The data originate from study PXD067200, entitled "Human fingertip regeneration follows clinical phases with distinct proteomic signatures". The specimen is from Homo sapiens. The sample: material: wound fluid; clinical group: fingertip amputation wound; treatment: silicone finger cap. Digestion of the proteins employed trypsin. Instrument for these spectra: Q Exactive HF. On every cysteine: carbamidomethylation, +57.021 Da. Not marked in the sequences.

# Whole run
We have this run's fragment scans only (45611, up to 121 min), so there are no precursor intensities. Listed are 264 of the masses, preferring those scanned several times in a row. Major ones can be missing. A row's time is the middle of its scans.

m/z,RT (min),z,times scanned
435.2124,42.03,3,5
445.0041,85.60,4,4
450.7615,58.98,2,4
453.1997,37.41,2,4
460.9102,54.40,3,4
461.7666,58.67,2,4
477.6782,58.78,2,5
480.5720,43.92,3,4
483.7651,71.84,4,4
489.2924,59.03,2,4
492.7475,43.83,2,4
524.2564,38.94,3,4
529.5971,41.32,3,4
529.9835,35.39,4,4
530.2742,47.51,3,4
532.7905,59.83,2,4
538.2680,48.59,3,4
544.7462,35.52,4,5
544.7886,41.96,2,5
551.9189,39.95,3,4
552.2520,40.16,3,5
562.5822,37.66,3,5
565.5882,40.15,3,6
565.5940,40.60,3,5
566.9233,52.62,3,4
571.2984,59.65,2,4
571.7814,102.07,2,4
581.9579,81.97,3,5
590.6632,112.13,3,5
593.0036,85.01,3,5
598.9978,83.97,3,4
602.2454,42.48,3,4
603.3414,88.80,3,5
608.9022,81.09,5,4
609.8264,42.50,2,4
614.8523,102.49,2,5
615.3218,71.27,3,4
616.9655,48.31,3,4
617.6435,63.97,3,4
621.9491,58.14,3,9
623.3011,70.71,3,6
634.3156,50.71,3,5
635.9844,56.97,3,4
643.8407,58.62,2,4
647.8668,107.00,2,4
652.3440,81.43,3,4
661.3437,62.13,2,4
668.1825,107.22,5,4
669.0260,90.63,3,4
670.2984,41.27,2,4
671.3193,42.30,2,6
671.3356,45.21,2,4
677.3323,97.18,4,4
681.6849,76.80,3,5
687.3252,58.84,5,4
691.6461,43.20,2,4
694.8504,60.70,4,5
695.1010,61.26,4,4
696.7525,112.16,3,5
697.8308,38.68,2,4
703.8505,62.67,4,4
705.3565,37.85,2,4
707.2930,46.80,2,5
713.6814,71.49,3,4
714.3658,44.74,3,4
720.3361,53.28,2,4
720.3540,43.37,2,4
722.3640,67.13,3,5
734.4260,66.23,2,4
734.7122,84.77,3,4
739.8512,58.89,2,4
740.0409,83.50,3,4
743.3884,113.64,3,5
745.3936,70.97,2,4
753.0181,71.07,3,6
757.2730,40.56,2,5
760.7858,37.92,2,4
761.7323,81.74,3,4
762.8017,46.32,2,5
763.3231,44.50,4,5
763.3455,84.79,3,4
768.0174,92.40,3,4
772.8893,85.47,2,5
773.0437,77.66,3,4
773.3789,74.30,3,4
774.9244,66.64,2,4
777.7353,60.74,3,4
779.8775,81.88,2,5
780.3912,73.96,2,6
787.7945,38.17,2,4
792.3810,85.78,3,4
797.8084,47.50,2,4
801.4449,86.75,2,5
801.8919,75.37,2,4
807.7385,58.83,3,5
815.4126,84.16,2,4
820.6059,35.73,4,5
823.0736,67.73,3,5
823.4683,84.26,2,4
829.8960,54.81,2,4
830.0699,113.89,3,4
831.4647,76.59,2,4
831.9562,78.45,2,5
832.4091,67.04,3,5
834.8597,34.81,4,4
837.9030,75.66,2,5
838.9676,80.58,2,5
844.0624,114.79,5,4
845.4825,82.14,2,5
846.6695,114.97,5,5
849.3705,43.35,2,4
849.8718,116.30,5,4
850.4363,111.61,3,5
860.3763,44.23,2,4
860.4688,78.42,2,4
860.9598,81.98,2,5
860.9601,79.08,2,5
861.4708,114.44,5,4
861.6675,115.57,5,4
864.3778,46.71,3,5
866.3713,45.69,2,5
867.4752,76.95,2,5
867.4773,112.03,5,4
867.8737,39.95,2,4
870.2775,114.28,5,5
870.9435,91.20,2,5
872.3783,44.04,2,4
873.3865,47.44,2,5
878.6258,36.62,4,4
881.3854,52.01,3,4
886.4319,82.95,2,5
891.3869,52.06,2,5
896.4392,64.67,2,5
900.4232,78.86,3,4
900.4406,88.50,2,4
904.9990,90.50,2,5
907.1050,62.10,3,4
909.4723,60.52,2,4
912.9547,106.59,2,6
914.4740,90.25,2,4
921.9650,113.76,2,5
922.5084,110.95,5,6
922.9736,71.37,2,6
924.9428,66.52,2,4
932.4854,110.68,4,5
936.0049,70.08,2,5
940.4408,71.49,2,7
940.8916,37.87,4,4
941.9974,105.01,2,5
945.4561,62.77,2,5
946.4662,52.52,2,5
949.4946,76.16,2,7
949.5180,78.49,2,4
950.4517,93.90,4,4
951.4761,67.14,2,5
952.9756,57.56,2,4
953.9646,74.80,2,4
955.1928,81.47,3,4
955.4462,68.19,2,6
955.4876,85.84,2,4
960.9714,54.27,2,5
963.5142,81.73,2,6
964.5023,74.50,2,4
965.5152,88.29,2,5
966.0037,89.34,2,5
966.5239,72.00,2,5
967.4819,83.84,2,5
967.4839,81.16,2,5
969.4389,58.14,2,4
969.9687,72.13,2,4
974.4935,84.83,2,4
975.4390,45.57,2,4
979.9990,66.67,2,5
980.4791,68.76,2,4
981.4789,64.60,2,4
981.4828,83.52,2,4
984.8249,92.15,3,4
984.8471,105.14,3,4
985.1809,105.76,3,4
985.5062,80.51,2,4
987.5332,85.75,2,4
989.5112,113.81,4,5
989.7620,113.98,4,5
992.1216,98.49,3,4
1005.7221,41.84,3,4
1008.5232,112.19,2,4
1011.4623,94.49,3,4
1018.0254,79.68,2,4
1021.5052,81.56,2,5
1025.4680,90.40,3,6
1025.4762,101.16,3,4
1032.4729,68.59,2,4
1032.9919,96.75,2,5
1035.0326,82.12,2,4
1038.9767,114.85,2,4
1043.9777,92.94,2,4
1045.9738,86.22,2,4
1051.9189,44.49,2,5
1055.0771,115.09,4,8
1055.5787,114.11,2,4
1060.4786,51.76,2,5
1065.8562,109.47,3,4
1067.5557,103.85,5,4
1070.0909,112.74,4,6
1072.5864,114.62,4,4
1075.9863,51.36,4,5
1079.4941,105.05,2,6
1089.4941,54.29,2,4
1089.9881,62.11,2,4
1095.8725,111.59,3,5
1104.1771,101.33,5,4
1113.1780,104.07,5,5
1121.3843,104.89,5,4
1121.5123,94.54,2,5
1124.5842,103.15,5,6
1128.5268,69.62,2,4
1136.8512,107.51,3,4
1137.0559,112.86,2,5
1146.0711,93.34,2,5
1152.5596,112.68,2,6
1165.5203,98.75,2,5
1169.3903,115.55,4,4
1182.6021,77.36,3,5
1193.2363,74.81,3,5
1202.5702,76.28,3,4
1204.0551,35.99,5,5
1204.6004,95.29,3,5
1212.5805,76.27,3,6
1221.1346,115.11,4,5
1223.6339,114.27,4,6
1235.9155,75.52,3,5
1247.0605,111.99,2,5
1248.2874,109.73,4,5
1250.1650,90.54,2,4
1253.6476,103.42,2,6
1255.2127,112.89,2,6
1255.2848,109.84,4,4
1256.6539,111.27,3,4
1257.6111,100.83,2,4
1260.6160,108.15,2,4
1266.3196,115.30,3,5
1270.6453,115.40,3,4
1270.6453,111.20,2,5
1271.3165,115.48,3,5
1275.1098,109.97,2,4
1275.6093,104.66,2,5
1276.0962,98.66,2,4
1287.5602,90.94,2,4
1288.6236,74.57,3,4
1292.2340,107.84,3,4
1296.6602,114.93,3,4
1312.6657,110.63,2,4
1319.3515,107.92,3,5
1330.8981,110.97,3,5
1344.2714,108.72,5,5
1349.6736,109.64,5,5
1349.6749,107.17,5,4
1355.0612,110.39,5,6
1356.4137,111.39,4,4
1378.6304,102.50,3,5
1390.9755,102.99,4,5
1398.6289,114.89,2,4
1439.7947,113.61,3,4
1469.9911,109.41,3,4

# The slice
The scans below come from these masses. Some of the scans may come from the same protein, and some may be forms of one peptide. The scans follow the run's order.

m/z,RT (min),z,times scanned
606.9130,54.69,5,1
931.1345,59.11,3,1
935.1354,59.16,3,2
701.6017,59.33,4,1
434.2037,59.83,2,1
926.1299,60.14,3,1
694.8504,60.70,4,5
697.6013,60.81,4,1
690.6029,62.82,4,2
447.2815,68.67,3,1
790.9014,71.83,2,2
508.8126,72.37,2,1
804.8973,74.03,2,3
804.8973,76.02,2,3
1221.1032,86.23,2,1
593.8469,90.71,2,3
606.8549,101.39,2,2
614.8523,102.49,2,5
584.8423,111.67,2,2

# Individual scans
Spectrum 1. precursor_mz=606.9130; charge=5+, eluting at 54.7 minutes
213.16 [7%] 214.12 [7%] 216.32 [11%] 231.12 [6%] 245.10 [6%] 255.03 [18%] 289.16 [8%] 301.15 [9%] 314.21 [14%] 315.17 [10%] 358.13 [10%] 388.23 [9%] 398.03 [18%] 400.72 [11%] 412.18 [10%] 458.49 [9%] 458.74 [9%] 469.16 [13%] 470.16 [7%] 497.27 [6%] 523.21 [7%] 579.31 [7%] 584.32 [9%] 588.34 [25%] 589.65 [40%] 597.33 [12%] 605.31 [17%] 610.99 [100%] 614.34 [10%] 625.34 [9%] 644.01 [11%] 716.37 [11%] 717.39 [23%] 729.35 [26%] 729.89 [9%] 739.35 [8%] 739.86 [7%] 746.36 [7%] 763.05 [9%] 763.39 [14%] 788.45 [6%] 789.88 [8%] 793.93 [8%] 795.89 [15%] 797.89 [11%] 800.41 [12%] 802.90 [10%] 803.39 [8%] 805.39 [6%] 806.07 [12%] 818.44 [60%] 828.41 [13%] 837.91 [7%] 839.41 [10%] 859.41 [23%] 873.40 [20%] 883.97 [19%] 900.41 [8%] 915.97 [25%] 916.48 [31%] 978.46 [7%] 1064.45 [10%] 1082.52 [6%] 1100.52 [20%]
Interpreted peaks: none made
Suggested sequence: unidentified

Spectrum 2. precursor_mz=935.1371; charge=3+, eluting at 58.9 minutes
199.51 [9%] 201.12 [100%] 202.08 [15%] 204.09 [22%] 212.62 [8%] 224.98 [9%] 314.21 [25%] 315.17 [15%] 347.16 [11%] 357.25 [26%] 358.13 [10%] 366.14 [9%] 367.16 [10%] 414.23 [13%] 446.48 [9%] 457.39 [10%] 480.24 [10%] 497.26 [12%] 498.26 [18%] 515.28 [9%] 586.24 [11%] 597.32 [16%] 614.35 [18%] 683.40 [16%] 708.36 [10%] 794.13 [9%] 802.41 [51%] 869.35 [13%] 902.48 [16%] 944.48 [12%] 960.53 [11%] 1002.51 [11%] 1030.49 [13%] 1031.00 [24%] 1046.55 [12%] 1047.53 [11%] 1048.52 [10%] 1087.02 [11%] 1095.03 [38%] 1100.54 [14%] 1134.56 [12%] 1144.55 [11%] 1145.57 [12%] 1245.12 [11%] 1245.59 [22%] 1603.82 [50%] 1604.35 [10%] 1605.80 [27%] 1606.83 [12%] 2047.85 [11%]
Interpreted peaks: none made
Suggested sequence: unassigned

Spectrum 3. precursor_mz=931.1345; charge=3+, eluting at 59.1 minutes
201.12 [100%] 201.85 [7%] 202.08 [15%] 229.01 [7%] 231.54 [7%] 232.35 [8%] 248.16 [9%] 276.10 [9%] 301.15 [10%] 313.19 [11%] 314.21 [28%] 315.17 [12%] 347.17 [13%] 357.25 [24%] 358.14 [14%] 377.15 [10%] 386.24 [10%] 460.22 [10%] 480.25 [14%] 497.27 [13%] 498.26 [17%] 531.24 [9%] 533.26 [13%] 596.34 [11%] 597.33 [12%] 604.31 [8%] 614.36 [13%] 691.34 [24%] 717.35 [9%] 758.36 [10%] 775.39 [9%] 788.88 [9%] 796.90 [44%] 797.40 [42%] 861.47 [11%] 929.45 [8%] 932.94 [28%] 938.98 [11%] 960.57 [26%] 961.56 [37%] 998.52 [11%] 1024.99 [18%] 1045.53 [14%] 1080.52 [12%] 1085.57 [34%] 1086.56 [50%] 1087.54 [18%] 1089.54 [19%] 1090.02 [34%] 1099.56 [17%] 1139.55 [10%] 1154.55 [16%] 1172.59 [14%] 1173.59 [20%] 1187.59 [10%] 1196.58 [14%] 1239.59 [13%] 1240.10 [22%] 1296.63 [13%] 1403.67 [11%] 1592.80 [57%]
Interpreted peaks: 357.25 y3, 1592.80 y13, 796.90 y13^2, 938.98 y16^2, 1024.99 y18^2, 1089.54 y19^2, 1239.59 y22^2, 201.12 b2, 314.21 b3, 614.36 b6, 1296.63 b13, 1080.52 y19-H2O^2, 497.27 b5-H2O, 498.26 b5-NH3, 596.34 b6-H2O, 597.33 b6-NH3, 301.15 int. SNV, 315.17 int. LSN, 358.14 int. GDNA
Suggested sequence: SLLSNVEGDNAVPM[Oxidation]QH[Oxidation]NNRPTQPLK (15%); or SLLSNVEGDNAVPM[Oxidation]QHNNRP[Oxidation]TQPLK (10%); or SLLSNVEGDNAVP[Oxidation]M[Oxidation]QHNNRPTQPLK (10%)
Localization is not certain.
Source protein: Carbonic anhydrase 1 (CA1, P00915), if the peptide is right

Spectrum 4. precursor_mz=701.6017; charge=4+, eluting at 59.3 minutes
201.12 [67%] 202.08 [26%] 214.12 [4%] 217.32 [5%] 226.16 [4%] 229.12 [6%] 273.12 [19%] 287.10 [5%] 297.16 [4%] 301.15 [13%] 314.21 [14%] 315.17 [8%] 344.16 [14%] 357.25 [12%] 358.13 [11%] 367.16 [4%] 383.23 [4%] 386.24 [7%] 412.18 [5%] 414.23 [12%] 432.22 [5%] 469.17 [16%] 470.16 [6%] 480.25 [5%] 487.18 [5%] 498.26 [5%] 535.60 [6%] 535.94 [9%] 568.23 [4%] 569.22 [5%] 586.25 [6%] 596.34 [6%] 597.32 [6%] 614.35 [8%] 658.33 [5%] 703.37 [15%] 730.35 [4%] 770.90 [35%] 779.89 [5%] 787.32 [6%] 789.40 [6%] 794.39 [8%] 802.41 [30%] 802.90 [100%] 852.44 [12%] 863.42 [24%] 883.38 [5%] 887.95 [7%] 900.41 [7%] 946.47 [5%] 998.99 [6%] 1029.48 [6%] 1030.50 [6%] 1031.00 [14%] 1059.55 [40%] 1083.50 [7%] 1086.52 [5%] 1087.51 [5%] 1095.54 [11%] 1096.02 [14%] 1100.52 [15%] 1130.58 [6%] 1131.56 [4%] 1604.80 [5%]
Interpreted peaks: none made
Suggested sequence: no confident match

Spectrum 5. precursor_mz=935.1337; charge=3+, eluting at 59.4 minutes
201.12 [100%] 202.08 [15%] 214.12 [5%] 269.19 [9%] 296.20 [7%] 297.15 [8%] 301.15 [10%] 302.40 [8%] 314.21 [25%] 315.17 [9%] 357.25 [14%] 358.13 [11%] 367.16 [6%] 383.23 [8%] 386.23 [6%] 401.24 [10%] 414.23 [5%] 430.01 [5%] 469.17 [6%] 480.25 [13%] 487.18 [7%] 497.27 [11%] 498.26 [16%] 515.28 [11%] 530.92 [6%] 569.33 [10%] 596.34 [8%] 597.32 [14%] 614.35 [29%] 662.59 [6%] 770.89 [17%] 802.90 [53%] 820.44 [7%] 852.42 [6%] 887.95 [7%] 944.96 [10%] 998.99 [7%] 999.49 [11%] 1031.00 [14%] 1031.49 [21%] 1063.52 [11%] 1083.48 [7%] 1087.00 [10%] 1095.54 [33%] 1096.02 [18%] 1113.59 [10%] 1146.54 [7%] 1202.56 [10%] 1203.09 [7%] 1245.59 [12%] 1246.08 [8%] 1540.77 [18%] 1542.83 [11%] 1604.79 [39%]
Interpreted peaks: none made
Suggested sequence: no reliable match

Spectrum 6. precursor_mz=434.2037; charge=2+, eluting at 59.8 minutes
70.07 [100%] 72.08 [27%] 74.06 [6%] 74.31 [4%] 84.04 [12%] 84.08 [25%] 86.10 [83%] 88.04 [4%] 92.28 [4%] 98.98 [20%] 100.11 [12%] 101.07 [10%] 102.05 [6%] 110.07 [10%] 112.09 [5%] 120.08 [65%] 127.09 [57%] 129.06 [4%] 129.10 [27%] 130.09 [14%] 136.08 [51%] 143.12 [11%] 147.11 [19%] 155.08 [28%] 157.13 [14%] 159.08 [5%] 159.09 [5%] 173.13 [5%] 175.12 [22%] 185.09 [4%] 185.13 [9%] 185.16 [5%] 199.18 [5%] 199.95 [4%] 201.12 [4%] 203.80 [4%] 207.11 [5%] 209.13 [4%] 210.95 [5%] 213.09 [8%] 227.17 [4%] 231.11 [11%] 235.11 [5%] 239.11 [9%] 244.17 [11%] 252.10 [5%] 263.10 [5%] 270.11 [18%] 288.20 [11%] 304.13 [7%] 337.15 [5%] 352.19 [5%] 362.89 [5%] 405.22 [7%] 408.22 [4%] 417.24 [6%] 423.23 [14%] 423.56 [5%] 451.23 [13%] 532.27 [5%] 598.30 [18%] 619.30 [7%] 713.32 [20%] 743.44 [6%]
Interpreted peaks: 175.12 y1, 451.23 y3, 598.30 y4, 713.32 y5, 155.08 b2, 270.11 b3, 252.10 b3-H2O, 127.09 a2, 70.07 imm(P), 88.04 imm(D), 112.09 imm(R-NH3), 120.08 imm(F)
Suggested sequence: GPDFFT[Formyl]R (80%)
Source protein: Azurocidin (AZU1, P20160), if the peptide is right

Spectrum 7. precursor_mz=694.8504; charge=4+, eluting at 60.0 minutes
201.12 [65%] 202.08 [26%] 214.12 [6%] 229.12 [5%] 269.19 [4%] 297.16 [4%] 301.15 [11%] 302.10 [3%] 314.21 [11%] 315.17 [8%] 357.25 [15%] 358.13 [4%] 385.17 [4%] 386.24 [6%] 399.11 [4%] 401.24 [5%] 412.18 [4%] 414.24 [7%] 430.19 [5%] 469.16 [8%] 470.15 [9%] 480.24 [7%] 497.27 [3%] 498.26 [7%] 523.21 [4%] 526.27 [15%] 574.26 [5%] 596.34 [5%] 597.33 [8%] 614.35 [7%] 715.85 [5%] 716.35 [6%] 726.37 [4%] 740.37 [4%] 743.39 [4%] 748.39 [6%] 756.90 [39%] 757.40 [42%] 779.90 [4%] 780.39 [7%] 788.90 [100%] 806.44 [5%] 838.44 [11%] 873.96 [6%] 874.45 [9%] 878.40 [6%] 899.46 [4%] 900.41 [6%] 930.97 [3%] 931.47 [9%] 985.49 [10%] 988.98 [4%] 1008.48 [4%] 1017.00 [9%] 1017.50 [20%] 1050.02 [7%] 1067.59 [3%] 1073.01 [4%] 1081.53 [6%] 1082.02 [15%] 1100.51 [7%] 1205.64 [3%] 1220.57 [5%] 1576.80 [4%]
Interpreted peaks: 357.25 y3, 1067.59 y9, 740.37 y12^2, 1576.80 y13, 788.90 y13^2, 526.27 y13^3, 838.44 y14^2, 873.96 y15^2, 931.47 y16^2, 988.98 y17^2, 1017.50 y18^2, 1082.02 y19^2, 201.12 b2, 314.21 b3, 401.24 b4, 614.35 b6, 743.39 b7, 756.90 y13-CH4SO^2, 779.90 y13-H2O^2, 780.39 y13-NH3^2, 806.44 y14-CH4SO^2, 985.49 y18-CH4SO^2, 1008.48 y18-H2O^2, 1050.02 y19-CH4SO^2, 1073.01 y19-H2O^2, 497.27 b5-H2O, 498.26 b5-NH3, 596.34 b6-H2O, 597.33 b6-NH3, 726.37 b7-NH3, 202.08 int. SN, 214.12 int. NV, 229.12 int. VE, 297.16 int. LSN-H2O, 301.15 int. SNV, 302.10 int. EGD, 315.17 int. LSN, 414.24 int. LSNV, 430.19 int. SNVE, 757.40 y13-CH4SO^2 iso1, 874.45 y15^2 iso1
Suggested sequence: SLLSNVEGDN[Deamidated]AVPM[Oxidation]QHNNRPTQPLK (80%); or SLLSNVEGDNAVPM[Oxidation]QHNNRPTQPLK picked at isotope +1 (5%); or SLLSNVEGDN[Deamidated]AVPMQH[Oxidation]NNRPTQPLK (5%)
Source protein: Carbonic anhydrase 1 (CA1, P00915)

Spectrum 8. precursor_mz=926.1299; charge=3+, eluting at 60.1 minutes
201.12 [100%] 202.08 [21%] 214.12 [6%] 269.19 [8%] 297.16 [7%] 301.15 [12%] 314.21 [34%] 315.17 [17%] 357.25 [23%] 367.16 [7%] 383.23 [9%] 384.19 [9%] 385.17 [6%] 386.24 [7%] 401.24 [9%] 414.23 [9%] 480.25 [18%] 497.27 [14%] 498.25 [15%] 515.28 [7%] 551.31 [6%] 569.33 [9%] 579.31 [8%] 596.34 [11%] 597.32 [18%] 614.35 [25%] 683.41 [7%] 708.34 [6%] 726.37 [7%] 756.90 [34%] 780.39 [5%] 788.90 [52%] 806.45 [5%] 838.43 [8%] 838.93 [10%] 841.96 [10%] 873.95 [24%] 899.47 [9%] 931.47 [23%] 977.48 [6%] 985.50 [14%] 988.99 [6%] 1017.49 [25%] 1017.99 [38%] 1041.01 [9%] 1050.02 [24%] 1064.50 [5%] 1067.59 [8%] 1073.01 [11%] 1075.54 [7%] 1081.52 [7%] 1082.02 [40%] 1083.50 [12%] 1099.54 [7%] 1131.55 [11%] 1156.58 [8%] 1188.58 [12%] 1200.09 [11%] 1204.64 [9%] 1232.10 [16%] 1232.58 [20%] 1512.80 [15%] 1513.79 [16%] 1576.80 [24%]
Interpreted peaks: 357.25 y3, 683.41 y6, 1067.59 y9, 1204.64 y10, 1576.80 y13, 788.90 y13^2, 838.43 y14^2, 873.95 y15^2, 931.47 y16^2, 988.99 y17^2, 1017.49 y18^2, 1082.02 y19^2, 1131.55 y20^2, 1188.58 y21^2, 1232.10 y22^2, 201.12 b2, 314.21 b3, 401.24 b4, 515.28 b5, 614.35 b6, 569.33 y5-NH3, 1512.80 y13-CH4SO, 756.90 y13-CH4SO^2, 780.39 y13-NH3^2, 841.96 y15-CH4SO^2, 899.47 y16-CH4SO^2, 985.50 y18-CH4SO^2, 1050.02 y19-CH4SO^2, 1073.01 y19-H2O^2, 1200.09 y22-CH4SO^2, 383.23 b4-H2O, 497.27 b5-H2O, 498.25 b5-NH3, 596.34 b6-H2O, 597.32 b6-NH3, 726.37 b7-NH3, 1083.50 b11-H2O, 202.08 int. SN, 214.12 int. NV, 297.16 int. LSN-H2O, 301.15 int. SNV, 315.17 int. LSN, 414.23 int. LSNV, 838.93 y14^2 iso1, 1017.99 y18^2 iso1
Suggested sequence: SLLSNVEGDN[Deamidated]AVPM[Oxidation]QHNNRPTQPLK (95%)
Source protein: Carbonic anhydrase 1 (CA1, P00915)

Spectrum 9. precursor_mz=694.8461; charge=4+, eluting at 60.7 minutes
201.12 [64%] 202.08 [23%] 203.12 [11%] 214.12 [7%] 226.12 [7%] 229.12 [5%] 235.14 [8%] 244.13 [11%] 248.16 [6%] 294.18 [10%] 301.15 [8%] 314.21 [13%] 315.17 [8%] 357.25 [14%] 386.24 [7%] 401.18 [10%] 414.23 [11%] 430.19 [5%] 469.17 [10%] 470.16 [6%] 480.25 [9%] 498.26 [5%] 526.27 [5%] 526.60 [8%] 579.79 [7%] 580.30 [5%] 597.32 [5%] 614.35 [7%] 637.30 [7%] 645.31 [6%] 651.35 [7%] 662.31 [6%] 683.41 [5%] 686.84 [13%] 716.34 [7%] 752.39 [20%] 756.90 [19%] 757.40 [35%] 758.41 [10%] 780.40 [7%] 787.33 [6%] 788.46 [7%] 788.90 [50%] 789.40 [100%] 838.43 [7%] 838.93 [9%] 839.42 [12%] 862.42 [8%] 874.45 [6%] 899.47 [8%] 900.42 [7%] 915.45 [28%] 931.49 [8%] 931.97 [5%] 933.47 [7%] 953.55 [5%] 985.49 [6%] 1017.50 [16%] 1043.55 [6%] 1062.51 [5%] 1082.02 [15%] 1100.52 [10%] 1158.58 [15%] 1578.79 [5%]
Interpreted peaks: 357.25 y3, 683.41 y6, 953.55 y8, 789.40 y13^2, 526.60 y13^3, 838.93 y14^2, 874.45 y15^2, 931.49 y16^2, 1017.50 y18^2, 1082.02 y19^2, 201.12 b2, 314.21 b3, 614.35 b6, 915.45 b9, 1100.52 b11, 757.40 y13-CH4SO^2, 780.40 y13-H2O^2, 899.47 y16-CH4SO^2, 498.26 b5-NH3, 597.32 b6-NH3, 202.08 int. SN, 214.12 int. NV, 226.12 int. QP, 229.12 int. VE, 301.15 int. SNV, 315.17 int. LSN, 414.23 int. LSNV, 430.19 int. SNVE
Suggested sequence: SLLSNVEGDNAVPM[Oxidation]QHN[Deamidated]NRPTQPLK (45%); or SLLSNVEGDNAVPM[Oxidation]Q[Deamidated]HNNRPTQPLK (30%); or SLLSNVEGDNAVPM[Oxidation]QHNN[Deamidated]RPTQPLK (5%)
Localization is not certain.
Source protein: Carbonic anhydrase 1 (CA1, P00915), if the peptide is right

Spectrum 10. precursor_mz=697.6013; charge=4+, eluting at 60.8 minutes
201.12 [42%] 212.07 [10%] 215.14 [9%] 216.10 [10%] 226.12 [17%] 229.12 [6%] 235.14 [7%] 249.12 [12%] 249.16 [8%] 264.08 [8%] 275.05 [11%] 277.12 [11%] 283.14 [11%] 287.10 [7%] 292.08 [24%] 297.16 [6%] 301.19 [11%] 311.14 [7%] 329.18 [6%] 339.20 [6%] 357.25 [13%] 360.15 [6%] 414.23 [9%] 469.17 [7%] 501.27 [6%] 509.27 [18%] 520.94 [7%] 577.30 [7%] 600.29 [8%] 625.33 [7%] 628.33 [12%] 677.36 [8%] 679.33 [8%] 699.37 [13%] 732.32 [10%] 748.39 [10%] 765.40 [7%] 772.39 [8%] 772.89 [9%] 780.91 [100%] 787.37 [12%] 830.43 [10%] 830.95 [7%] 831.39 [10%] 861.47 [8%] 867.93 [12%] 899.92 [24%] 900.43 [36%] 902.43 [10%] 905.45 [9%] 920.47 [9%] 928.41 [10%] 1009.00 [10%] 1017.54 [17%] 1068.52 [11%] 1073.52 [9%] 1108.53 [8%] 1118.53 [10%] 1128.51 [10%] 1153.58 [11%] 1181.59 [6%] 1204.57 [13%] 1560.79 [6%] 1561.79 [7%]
Interpreted peaks: 357.25 y3, 1560.79 y13, 780.91 y13^2, 520.94 y13^3, 830.43 y14^2, 1009.00 y18^2, 1073.52 y19^2, 201.12 b2, 1128.51 b11, 772.39 y13-NH3^2, 287.10 int. GDN, 339.20 int. QPL, 772.89 y13-NH3^2 iso1, 1561.79 y13 iso1
Suggested sequence: SLLS[Formyl]NVEGDNAVPMQHNNRPTQPLK (35%)
Source protein: Carbonic anhydrase 1 (CA1, P00915), if the peptide is right

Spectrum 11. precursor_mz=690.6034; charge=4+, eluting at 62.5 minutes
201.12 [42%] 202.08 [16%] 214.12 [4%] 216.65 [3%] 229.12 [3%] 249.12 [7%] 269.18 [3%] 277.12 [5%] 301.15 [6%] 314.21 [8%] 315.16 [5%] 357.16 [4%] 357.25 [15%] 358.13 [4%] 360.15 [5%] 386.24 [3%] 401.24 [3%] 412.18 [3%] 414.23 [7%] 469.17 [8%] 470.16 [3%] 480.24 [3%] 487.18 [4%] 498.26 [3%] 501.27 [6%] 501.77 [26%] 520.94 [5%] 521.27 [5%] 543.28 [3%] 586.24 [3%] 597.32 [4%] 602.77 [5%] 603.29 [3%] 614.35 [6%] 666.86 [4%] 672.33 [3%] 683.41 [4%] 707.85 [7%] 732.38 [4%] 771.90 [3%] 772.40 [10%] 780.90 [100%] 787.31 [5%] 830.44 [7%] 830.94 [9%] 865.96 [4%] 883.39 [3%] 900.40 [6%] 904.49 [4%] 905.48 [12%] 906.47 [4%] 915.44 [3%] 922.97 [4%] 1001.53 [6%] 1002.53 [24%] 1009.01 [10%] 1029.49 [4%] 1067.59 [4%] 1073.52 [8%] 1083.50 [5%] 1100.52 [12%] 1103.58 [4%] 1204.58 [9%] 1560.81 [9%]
Against scan 8, this peptide measures about 16.98 Da lighter. Recurring here: that scan's b2, b3, b4, b6, y3, y6 and y9. Shifted by that mass, divided by the ion's charge: scan 8's y16^2 to 922.97, y18^2 to 1009.01, y19^2 to 1073.52.
Interpreted peaks: 357.25 y3, 683.41 y6, 1067.59 y9, 666.86 y11^2, 732.38 y12^2, 1560.81 y13, 780.90 y13^2, 520.94 y13^3, 830.44 y14^2, 865.96 y15^2, 922.97 y16^2, 1009.01 y18^2, 1073.52 y19^2, 201.12 b2, 314.21 b3, 401.24 b4, 614.35 b6, 915.44 b9, 1029.49 b10, 1100.52 b11, 771.90 y13-H2O^2, 772.40 y13-NH3^2, 498.26 b5-NH3, 597.32 b6-NH3, 1083.50 b11-NH3, 202.08 int. SN, 214.12 int. NV, 229.12 int. VE, 301.15 int. SNV, 315.16 int. LSN, 357.16 int. PMQ, 414.23 int. LSNV, 521.27 y13^3 iso1, 830.94 y14^2 iso1
Suggested sequence: SLLSNVEGDNAVPMQHNNRPTQPLK (99%)
Source protein: Carbonic anhydrase 1 (CA1, P00915)

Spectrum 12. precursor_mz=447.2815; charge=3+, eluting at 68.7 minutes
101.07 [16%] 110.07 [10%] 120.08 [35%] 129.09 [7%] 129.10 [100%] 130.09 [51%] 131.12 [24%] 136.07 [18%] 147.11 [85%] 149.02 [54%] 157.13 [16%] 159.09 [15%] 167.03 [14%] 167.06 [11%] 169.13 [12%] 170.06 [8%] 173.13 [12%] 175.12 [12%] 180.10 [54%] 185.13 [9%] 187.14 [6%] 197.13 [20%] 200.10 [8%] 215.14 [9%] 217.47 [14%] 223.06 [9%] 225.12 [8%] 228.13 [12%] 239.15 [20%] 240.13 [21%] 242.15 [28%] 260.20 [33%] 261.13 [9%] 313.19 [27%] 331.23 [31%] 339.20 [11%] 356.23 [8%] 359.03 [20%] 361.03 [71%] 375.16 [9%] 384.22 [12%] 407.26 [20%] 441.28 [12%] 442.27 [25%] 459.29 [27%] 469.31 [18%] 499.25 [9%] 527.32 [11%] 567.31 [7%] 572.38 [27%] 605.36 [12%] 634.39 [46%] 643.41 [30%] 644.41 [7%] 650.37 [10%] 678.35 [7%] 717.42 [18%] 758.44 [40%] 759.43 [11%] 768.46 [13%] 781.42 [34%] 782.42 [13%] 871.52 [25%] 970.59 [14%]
Interpreted peaks: 147.11 y1, 260.20 y2, 331.23 y3, 459.29 y4, 572.38 y5, 643.41 y6, 758.44 y7, 871.52 y8, 970.59 y9, 242.15 b2, 469.31 b4, 768.46 b7, 441.28 b8^2, 129.10 y1-H2O, 130.09 y1-NH3, 442.27 y4-NH3, 605.36 y11-NH3^2, 225.12 b2-NH3, 313.19 int. ALQ, 356.23 int. QKV, 384.22 int. ALQA, 101.07 imm(Q)
Suggested sequence: LQKVLDALQAIK (99%)
Source protein: Carbonic anhydrase 1 (CA1, P00915)

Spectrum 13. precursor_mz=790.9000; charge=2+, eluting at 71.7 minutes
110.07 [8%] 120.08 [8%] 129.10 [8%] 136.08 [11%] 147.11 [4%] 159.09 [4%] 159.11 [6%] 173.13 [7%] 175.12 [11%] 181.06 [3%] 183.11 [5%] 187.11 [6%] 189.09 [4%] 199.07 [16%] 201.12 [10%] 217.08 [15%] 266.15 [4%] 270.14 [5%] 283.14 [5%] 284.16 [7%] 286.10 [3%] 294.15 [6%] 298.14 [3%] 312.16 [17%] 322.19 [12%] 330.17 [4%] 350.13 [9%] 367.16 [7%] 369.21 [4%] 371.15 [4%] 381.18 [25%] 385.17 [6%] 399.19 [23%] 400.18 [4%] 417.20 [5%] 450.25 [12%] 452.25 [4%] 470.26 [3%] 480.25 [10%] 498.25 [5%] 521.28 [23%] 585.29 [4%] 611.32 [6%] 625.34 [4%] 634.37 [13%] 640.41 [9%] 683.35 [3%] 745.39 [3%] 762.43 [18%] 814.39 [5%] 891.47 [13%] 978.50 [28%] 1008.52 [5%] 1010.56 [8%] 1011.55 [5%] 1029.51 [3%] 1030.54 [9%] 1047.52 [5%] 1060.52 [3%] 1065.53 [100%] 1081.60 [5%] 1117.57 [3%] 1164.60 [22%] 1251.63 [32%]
Interpreted peaks: 175.12 y1, 322.19 y2, 450.25 y3, 521.28 y4, 634.37 y5, 762.43 y6, 891.47 y7, 978.50 y8, 1065.53 y9, 1164.60 y10, 1251.63 y11, 217.08 b2, 330.17 b3, 417.20 b4, 1060.52 b10, 745.39 y6-NH3, 1047.52 y9-H2O, 199.07 b2-H2O, 312.16 b3-H2O, 399.19 b4-H2O, 498.25 b5-H2O, 585.29 b6-H2O, 189.09 a2, 159.11 int. SV-CO, 173.13 int. SI-CO, 183.11 int. SI-H2O, 187.11 int. SV, 201.12 int. SI, 120.08 imm(F)
Suggested sequence: ESISVSSEQLAQFR (99%)
Source protein: Carbonic anhydrase 1 (CA1, P00915)

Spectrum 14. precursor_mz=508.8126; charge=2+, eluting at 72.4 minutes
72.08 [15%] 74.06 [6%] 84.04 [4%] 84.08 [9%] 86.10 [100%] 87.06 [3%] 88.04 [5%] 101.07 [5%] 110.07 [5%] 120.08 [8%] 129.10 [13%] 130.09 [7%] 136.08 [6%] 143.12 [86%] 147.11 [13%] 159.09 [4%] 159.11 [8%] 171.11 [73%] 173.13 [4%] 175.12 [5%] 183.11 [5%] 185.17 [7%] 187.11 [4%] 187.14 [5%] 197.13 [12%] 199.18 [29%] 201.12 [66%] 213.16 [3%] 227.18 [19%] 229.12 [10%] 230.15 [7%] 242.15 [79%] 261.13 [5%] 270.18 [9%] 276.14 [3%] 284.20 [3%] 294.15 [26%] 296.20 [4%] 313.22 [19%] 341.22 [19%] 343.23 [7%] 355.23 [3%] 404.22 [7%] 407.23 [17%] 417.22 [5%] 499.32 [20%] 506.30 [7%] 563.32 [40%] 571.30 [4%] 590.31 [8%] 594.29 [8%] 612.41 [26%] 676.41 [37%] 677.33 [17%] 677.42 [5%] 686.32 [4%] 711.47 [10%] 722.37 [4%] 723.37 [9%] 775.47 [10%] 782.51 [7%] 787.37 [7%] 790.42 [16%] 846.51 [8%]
Interpreted peaks: 147.11 y1, 294.15 y2, 407.23 y3, 506.30 y4, 563.32 y5, 676.41 y6, 775.47 y7, 846.51 y8, 171.11 b2, 242.15 b3, 341.22 b4, 129.10 y1-H2O, 130.09 y1-NH3, 230.15 y2-CH4SO, 276.14 y2-H2O, 343.23 y3-CH4SO, 499.32 y5-CH4SO, 612.41 y6-CH4SO, 711.47 y7-CH4SO, 782.51 y8-CH4SO, 143.12 a2, 313.22 a4, 185.17 int. VI-CO, 213.16 int. VI, 261.13 int. LM[Oxidation], 270.18 int. VIG, 284.20 int. LAV, 417.22 int. GVLM[Oxidation], 72.08 imm(V), 84.08 imm(K-NH3), 86.10 imm(L/I)
Suggested sequence: GLAVIGVLM[Oxidation]K (99%)
Source protein: Carbonic anhydrase 1 (CA1, P00915)

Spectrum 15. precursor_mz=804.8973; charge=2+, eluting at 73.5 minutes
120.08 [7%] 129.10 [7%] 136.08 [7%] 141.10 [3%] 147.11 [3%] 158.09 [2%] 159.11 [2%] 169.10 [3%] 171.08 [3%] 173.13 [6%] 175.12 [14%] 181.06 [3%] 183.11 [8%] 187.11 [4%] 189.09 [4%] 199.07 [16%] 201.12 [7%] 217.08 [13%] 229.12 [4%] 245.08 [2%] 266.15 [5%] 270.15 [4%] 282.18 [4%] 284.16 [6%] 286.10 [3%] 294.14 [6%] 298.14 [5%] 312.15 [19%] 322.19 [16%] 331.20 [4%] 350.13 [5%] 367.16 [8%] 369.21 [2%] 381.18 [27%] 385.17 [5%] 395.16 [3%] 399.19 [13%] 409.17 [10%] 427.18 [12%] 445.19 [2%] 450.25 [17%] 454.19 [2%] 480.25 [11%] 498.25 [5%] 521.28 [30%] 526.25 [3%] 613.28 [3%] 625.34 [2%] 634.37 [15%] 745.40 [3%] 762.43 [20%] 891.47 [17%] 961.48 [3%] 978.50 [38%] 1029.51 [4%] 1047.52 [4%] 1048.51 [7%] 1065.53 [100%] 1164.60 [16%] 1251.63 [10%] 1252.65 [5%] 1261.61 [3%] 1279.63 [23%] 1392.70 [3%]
Compared with scan 13, this peptide measures about 27.99 Da heavier. Recurring here: that scan's y3, y4, y5, y6, y7, y8, y9 and y10. Shifted by that mass: that scan's b4 to 445.19, y11 to 1279.63.
Interpreted peaks: 175.12 y1, 322.19 y2, 450.25 y3, 521.28 y4, 634.37 y5, 762.43 y6, 891.47 y7, 978.50 y8, 1065.53 y9, 1164.60 y10, 1279.63 y11, 1392.70 y12, 217.08 b2, 445.19 b4, 158.09 y1-NH3, 745.40 y6-NH3, 961.48 y8-NH3, 1047.52 y9-H2O, 1048.51 y9-NH3, 1261.61 y11-H2O, 199.07 b2-H2O, 312.15 b3-H2O, 427.18 b4-H2O, 526.25 b5-H2O, 613.28 b6-H2O, 189.09 a2, 159.11 int. VS-CO, 169.10 int. VS-H2O, 173.13 int. SI-CO, 183.11 int. SI-H2O, 187.11 int. VS, 201.12 int. SI, 229.12 int. IS[Formyl], 120.08 imm(F)
Suggested sequence: ESIS[Formyl]VSSEQLAQFR (90%)
Source protein: Carbonic anhydrase 1 (CA1, P00915)

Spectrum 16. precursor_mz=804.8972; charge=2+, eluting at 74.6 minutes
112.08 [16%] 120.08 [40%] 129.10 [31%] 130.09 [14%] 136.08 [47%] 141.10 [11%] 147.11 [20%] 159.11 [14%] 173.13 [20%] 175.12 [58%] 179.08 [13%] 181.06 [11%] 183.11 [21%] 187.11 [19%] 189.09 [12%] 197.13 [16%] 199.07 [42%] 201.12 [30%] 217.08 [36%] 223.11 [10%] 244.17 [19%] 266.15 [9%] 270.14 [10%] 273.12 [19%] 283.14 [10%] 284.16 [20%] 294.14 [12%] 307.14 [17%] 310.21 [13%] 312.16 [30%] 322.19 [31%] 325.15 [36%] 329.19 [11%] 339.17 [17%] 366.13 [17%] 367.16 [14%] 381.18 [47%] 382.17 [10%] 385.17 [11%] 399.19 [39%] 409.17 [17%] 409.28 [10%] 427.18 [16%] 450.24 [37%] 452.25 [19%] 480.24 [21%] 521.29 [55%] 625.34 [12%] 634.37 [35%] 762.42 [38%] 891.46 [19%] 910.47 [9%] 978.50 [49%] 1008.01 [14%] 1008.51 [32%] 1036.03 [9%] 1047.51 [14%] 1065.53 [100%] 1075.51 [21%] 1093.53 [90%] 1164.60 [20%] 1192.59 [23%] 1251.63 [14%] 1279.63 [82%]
Interpreted peaks: 175.12 y1, 322.19 y2, 450.24 y3, 521.29 y4, 634.37 y5, 762.42 y6, 891.46 y7, 978.50 y8, 1093.53 y9, 1192.59 y10, 1279.63 y11, 217.08 b2, 1075.51 y9-H2O, 199.07 b2-H2O, 312.16 b3-H2O, 399.19 b4-H2O, 189.09 a2, 159.11 int. SV-CO, 173.13 int. SI-CO, 183.11 int. SI-H2O, 187.11 int. SV, 201.12 int. SI, 120.08 imm(F)
Suggested sequence: ESISVS[Formyl]SEQLAQFR (45%); or ESIS[Formyl]VSSEQLAQFR (45%)
Localization is not certain.
Source protein: Carbonic anhydrase 1 (CA1, P00915)

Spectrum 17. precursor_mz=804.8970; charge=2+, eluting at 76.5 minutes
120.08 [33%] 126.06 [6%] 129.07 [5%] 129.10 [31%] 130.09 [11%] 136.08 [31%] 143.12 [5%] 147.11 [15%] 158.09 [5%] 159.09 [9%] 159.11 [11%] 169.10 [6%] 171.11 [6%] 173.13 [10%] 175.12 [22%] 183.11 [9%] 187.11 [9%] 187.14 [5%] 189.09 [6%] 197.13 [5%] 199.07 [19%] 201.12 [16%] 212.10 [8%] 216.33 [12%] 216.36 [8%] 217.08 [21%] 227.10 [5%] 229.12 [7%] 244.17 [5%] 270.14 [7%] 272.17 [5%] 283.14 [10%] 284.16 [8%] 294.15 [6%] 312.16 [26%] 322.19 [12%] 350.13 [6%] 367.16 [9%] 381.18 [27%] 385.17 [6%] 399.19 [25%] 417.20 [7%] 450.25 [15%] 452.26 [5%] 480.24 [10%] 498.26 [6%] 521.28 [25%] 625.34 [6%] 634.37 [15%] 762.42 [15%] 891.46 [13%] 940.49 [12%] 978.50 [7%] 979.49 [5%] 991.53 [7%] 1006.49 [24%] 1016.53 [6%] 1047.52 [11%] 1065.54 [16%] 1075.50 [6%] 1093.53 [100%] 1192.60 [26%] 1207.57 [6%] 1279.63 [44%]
Same precursor as scan 15, but 3 min later. A modification may sit on another residue here, which would move the fragments between the two sites. The peaks in common include scan 15's y1, y2, y3, y4, y5, y6, y7 and y11.
Interpreted peaks: 175.12 y1, 322.19 y2, 450.25 y3, 521.28 y4, 634.37 y5, 762.42 y6, 891.46 y7, 1006.49 y8, 1093.53 y9, 1192.60 y10, 1279.63 y11, 217.08 b2, 417.20 b4, 158.09 y1-NH3, 199.07 b2-H2O, 312.16 b3-H2O, 399.19 b4-H2O, 498.26 b5-H2O, 189.09 a2, 159.11 int. SV-CO, 169.10 int. SV-H2O, 173.13 int. SI-CO, 183.11 int. SI-H2O, 187.11 int. SV, 201.12 int. SI, 120.08 imm(F)
Suggested sequence: ESISVSS[Formyl]EQLAQFR (65%); or ESISVS[Formyl]SEQLAQFR (25%)
Localization is not certain.
Source protein: Carbonic anhydrase 1 (CA1, P00915)

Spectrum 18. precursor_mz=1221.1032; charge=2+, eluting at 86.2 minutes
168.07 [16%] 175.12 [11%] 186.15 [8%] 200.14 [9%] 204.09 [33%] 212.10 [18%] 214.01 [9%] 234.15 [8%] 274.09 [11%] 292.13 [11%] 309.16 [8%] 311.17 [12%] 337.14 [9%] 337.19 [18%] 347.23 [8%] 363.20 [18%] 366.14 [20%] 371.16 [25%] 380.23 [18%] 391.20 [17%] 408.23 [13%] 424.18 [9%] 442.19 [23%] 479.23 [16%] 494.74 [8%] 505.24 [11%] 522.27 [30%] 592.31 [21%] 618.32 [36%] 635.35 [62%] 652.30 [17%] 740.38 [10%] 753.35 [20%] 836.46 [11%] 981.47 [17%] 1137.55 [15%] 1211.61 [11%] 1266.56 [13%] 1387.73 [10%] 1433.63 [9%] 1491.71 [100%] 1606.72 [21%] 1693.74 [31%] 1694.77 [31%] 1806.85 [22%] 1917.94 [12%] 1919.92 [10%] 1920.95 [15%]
Interpreted peaks: 175.12 y1, 652.30 y5, 753.35 y6, 981.47 y8, 1137.55 y10, 1491.71 y13, 1606.72 y14, 1693.74 y15, 1806.85 y16, 1919.92 y17, 212.10 b2, 309.16 b3, 408.23 b4, 522.27 b5, 635.35 b6, 292.13 b3-NH3, 391.20 b4-NH3, 505.24 b5-NH3, 618.32 b6-NH3, 380.23 a4, 311.17 int. PVN
Suggested sequence: [Delta:H(2)C(2)]-QGPVNLLSDPEQGVEVTGQYER (90%)
Source protein: Inter-alpha-trypsin inhibitor heavy chain H4 (ITIH4, Q14624)

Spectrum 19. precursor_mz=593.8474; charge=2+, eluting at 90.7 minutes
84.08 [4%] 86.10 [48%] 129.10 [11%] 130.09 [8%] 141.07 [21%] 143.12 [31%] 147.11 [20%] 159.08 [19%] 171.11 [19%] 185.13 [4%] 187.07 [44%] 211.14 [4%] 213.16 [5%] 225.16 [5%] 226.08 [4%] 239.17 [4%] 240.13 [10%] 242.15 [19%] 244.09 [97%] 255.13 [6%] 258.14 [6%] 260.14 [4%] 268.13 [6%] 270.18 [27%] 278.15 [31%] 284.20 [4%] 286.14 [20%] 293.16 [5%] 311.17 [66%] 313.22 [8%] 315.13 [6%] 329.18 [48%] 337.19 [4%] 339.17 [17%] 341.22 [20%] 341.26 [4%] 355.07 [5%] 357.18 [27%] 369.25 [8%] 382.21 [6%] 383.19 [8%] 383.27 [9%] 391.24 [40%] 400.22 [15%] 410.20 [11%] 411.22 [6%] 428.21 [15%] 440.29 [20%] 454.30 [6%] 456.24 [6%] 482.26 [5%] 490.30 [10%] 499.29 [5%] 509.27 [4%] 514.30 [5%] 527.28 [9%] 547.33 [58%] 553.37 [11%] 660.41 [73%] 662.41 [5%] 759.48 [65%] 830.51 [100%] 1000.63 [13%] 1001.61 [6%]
Interpreted peaks: 147.11 y1, 278.15 y2, 391.24 y3, 490.30 y4, 547.33 y5, 660.41 y6, 759.48 y7, 830.51 y8, 1000.63 y10, 187.07 b2, 244.09 b3, 357.18 b4, 428.21 b5, 527.28 b6, 129.10 y1-H2O, 130.09 y1-NH3, 260.14 y2-H2O, 226.08 b3-H2O, 339.17 b4-H2O, 410.20 b5-H2O, 509.27 b6-H2O, 159.08 a2, 329.18 a4, 400.22 a5, 499.29 a6, 143.12 int. GL-CO, 171.11 int. GL, 185.13 int. LA, 213.16 int. VI, 242.15 int. GLA, 270.18 int. VIG, 284.20 int. LAV, 286.14 int. DGL, 341.22 int. GLAV, 369.25 int. VIGV, 383.27 int. IGVL, 84.08 imm(K-NH3), 86.10 imm(L/I)
Suggested sequence: ADGLAVIGVLMK (99%)
Source protein: Carbonic anhydrase 1 (CA1, P00915)

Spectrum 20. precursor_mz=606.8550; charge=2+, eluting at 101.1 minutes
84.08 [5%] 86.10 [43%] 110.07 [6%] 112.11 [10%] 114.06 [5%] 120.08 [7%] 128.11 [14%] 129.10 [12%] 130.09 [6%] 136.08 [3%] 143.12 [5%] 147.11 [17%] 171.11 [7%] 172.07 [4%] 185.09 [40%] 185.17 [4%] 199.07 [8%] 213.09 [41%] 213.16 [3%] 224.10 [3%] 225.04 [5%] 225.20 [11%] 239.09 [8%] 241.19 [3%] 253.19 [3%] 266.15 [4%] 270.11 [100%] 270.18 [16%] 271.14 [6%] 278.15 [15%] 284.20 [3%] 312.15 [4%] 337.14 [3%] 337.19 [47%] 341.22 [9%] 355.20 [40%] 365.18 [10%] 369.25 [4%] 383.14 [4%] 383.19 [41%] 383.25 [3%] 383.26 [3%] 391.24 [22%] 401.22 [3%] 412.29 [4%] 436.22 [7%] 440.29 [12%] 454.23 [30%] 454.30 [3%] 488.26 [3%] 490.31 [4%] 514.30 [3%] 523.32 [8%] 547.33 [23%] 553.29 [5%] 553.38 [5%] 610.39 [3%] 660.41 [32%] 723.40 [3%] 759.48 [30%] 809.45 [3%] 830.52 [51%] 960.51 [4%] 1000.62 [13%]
Relative to scan 19, this peptide measures about 26.02 Da heavier. Recurring here: scan 19's y2, y3, y4, y5, y6, y7, y8 and y10. Moved by the same mass: that scan's b2 to 213.09, b3 to 270.11, b4 to 383.19, b5 to 454.23.
Interpreted peaks: 147.11 y1, 278.15 y2, 391.24 y3, 490.31 y4, 547.33 y5, 660.41 y6, 759.48 y7, 830.52 y8, 1000.62 y10, 213.09 b2, 270.11 b3, 383.19 b4, 454.23 b5, 723.40 b8, 129.10 y1-H2O, 130.09 y1-NH3, 365.18 b4-H2O, 436.22 b5-H2O, 185.09 a2, 355.20 a4, 143.12 int. GL-CO, 171.11 int. GL, 185.17 int. VI-CO, 213.16 int. VI, 270.18 int. VIG, 284.20 int. LAV, 341.22 int. GLAV, 369.25 int. VIGV, 383.26 int. IGVL, 401.22 int. GVLM, 84.08 imm(K-NH3), 86.10 imm(L/I)
Suggested sequence: [Delta:H(2)C(2)]-ADGLAVIGVLMK (80%)
Source protein: Carbonic anhydrase 1 (CA1, P00915), if the peptide is right

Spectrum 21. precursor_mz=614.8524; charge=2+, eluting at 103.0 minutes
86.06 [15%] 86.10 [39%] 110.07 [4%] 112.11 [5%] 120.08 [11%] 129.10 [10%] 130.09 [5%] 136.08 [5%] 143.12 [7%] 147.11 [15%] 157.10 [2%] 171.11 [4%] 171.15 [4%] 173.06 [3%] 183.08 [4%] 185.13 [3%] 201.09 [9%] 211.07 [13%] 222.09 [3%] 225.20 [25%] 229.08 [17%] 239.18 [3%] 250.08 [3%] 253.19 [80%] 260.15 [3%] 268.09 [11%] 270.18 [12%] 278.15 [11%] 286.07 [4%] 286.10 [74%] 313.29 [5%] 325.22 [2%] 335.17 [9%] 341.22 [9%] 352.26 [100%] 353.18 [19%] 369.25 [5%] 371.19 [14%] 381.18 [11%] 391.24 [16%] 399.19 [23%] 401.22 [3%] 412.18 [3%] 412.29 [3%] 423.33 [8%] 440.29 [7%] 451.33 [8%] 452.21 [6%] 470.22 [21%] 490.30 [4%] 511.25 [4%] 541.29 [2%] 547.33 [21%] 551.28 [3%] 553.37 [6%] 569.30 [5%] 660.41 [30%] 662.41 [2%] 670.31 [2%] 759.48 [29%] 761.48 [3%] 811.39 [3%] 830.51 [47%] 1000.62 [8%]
Compared with scan 19, this peptide measures about 42.01 Da heavier. Recurring here: that scan's y2, y3, y4, y5, y6, y7, y8 and y10. Moved by the same mass: scan 19's b2 to 229.08, b3 to 286.10, b4 to 399.19, b5 to 470.22, b6 to 569.30.
Interpreted peaks: 147.11 y1, 278.15 y2, 391.24 y3, 490.30 y4, 547.33 y5, 660.41 y6, 759.48 y7, 830.51 y8, 1000.62 y10, 229.08 b2, 286.10 b3, 399.19 b4, 470.22 b5, 569.30 b6, 129.10 y1-H2O, 130.09 y1-NH3, 211.07 b2-H2O, 268.09 b3-H2O, 381.18 b4-H2O, 452.21 b5-H2O, 551.28 b6-H2O, 86.06 a1, 201.09 a2, 371.19 a4, 143.12 int. GL-CO, 157.10 int. GV, 171.11 int. GL, 173.06 int. DG, 185.13 int. LA, 270.18 int. VIG, 341.22 int. GLAV, 369.25 int. VIGV, 401.22 int. GVLM, 86.10 imm(L/I)
Suggested sequence: [Acetyl]-ADGLAVIGVLMK (65%)
Source protein: Carbonic anhydrase 1 (CA1, P00915), if the peptide is right

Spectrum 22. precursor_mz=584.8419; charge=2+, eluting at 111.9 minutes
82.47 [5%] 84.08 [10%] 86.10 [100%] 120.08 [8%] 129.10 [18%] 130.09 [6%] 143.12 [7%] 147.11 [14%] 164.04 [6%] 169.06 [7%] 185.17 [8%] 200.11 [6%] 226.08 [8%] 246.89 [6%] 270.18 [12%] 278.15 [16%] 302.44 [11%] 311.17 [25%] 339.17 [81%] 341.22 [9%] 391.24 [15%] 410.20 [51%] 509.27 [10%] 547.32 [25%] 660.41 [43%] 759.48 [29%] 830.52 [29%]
Relative to scan 19, the neutral mass is about 18.01 Da lighter. Recurring here: that scan's y1, y2, y3, y5, y6, y7 and y8. Moved by the same mass: that scan's b2 to 169.06, b3 to 226.08, b4 to 339.17, b5 to 410.20, b6 to 509.27.
Interpreted peaks: 147.11 y1, 278.15 y2, 391.24 y3, 547.32 y5, 660.41 y6, 759.48 y7, 830.52 y8, 169.06 b2, 226.08 b3, 339.17 b4, 410.20 b5, 509.27 b6, 129.10 y1-H2O, 130.09 y1-NH3, 311.17 a4, 270.18 int. VIG, 341.22 int. GLAV, 84.08 imm(K-NH3), 86.10 imm(L/I)
Suggested sequence: AD[Dehydrated]GLAVIGVLMK (85%)
Source protein: Carbonic anhydrase 1 (CA1, P00915)

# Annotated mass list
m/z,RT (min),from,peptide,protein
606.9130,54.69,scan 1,unlabelled,-
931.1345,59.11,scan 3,SLLSNVEGDNAVPM[Oxidation]QH[Oxidation]NNRPTQPLK (only a guess),"CA1, if the peptide is right"
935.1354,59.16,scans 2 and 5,unlabelled,-
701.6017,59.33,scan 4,unlabelled,-
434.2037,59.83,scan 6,GPDFFT[Formyl]R (uncertain),"AZU1, if the peptide is right"
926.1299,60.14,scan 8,SLLSNVEGDN[Deamidated]AVPM[Oxidation]QHNNRPTQPLK,CA1
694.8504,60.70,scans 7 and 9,SLLSNVEGDN[Deamidated]AVPM[Oxidation]QHNNRPTQPLK (modification uncertain),CA1
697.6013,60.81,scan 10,SLLS[Formyl]NVEGDNAVPMQHNNRPTQPLK (only a guess),"CA1, if the peptide is right"
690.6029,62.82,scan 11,SLLSNVEGDNAVPMQHNNRPTQPLK,CA1
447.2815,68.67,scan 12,LQKVLDALQAIK,CA1
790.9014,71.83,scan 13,ESISVSSEQLAQFR,CA1
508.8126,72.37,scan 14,GLAVIGVLM[Oxidation]K,CA1
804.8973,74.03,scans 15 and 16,ESIS[Formyl]VSSEQLAQFR,CA1
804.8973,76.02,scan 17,ESISVSS[Formyl]EQLAQFR (site uncertain),CA1
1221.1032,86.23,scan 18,[Delta:H(2)C(2)]-QGPVNLLSDPEQGVEVTGQYER,ITIH4
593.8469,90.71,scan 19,ADGLAVIGVLMK,CA1
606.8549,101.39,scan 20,[Delta:H(2)C(2)]-ADGLAVIGVLMK (uncertain),"CA1, if the peptide is right"
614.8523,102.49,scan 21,[Acetyl]-ADGLAVIGVLMK (uncertain),"CA1, if the peptide is right"
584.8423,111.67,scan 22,AD[Dehydrated]GLAVIGVLMK,CA1

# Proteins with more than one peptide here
- Scans 7, 8, 11, 12, 13, 14, 15, 16, 17, 19 and 22: 5 peptides of Carbonic anhydrase 1 (CA1, P00915). These scans cover residues 139-150, 158-169 and 215-253 of its 261 residues. Scans 3, 9, 10, 20 and 21 may belong here too.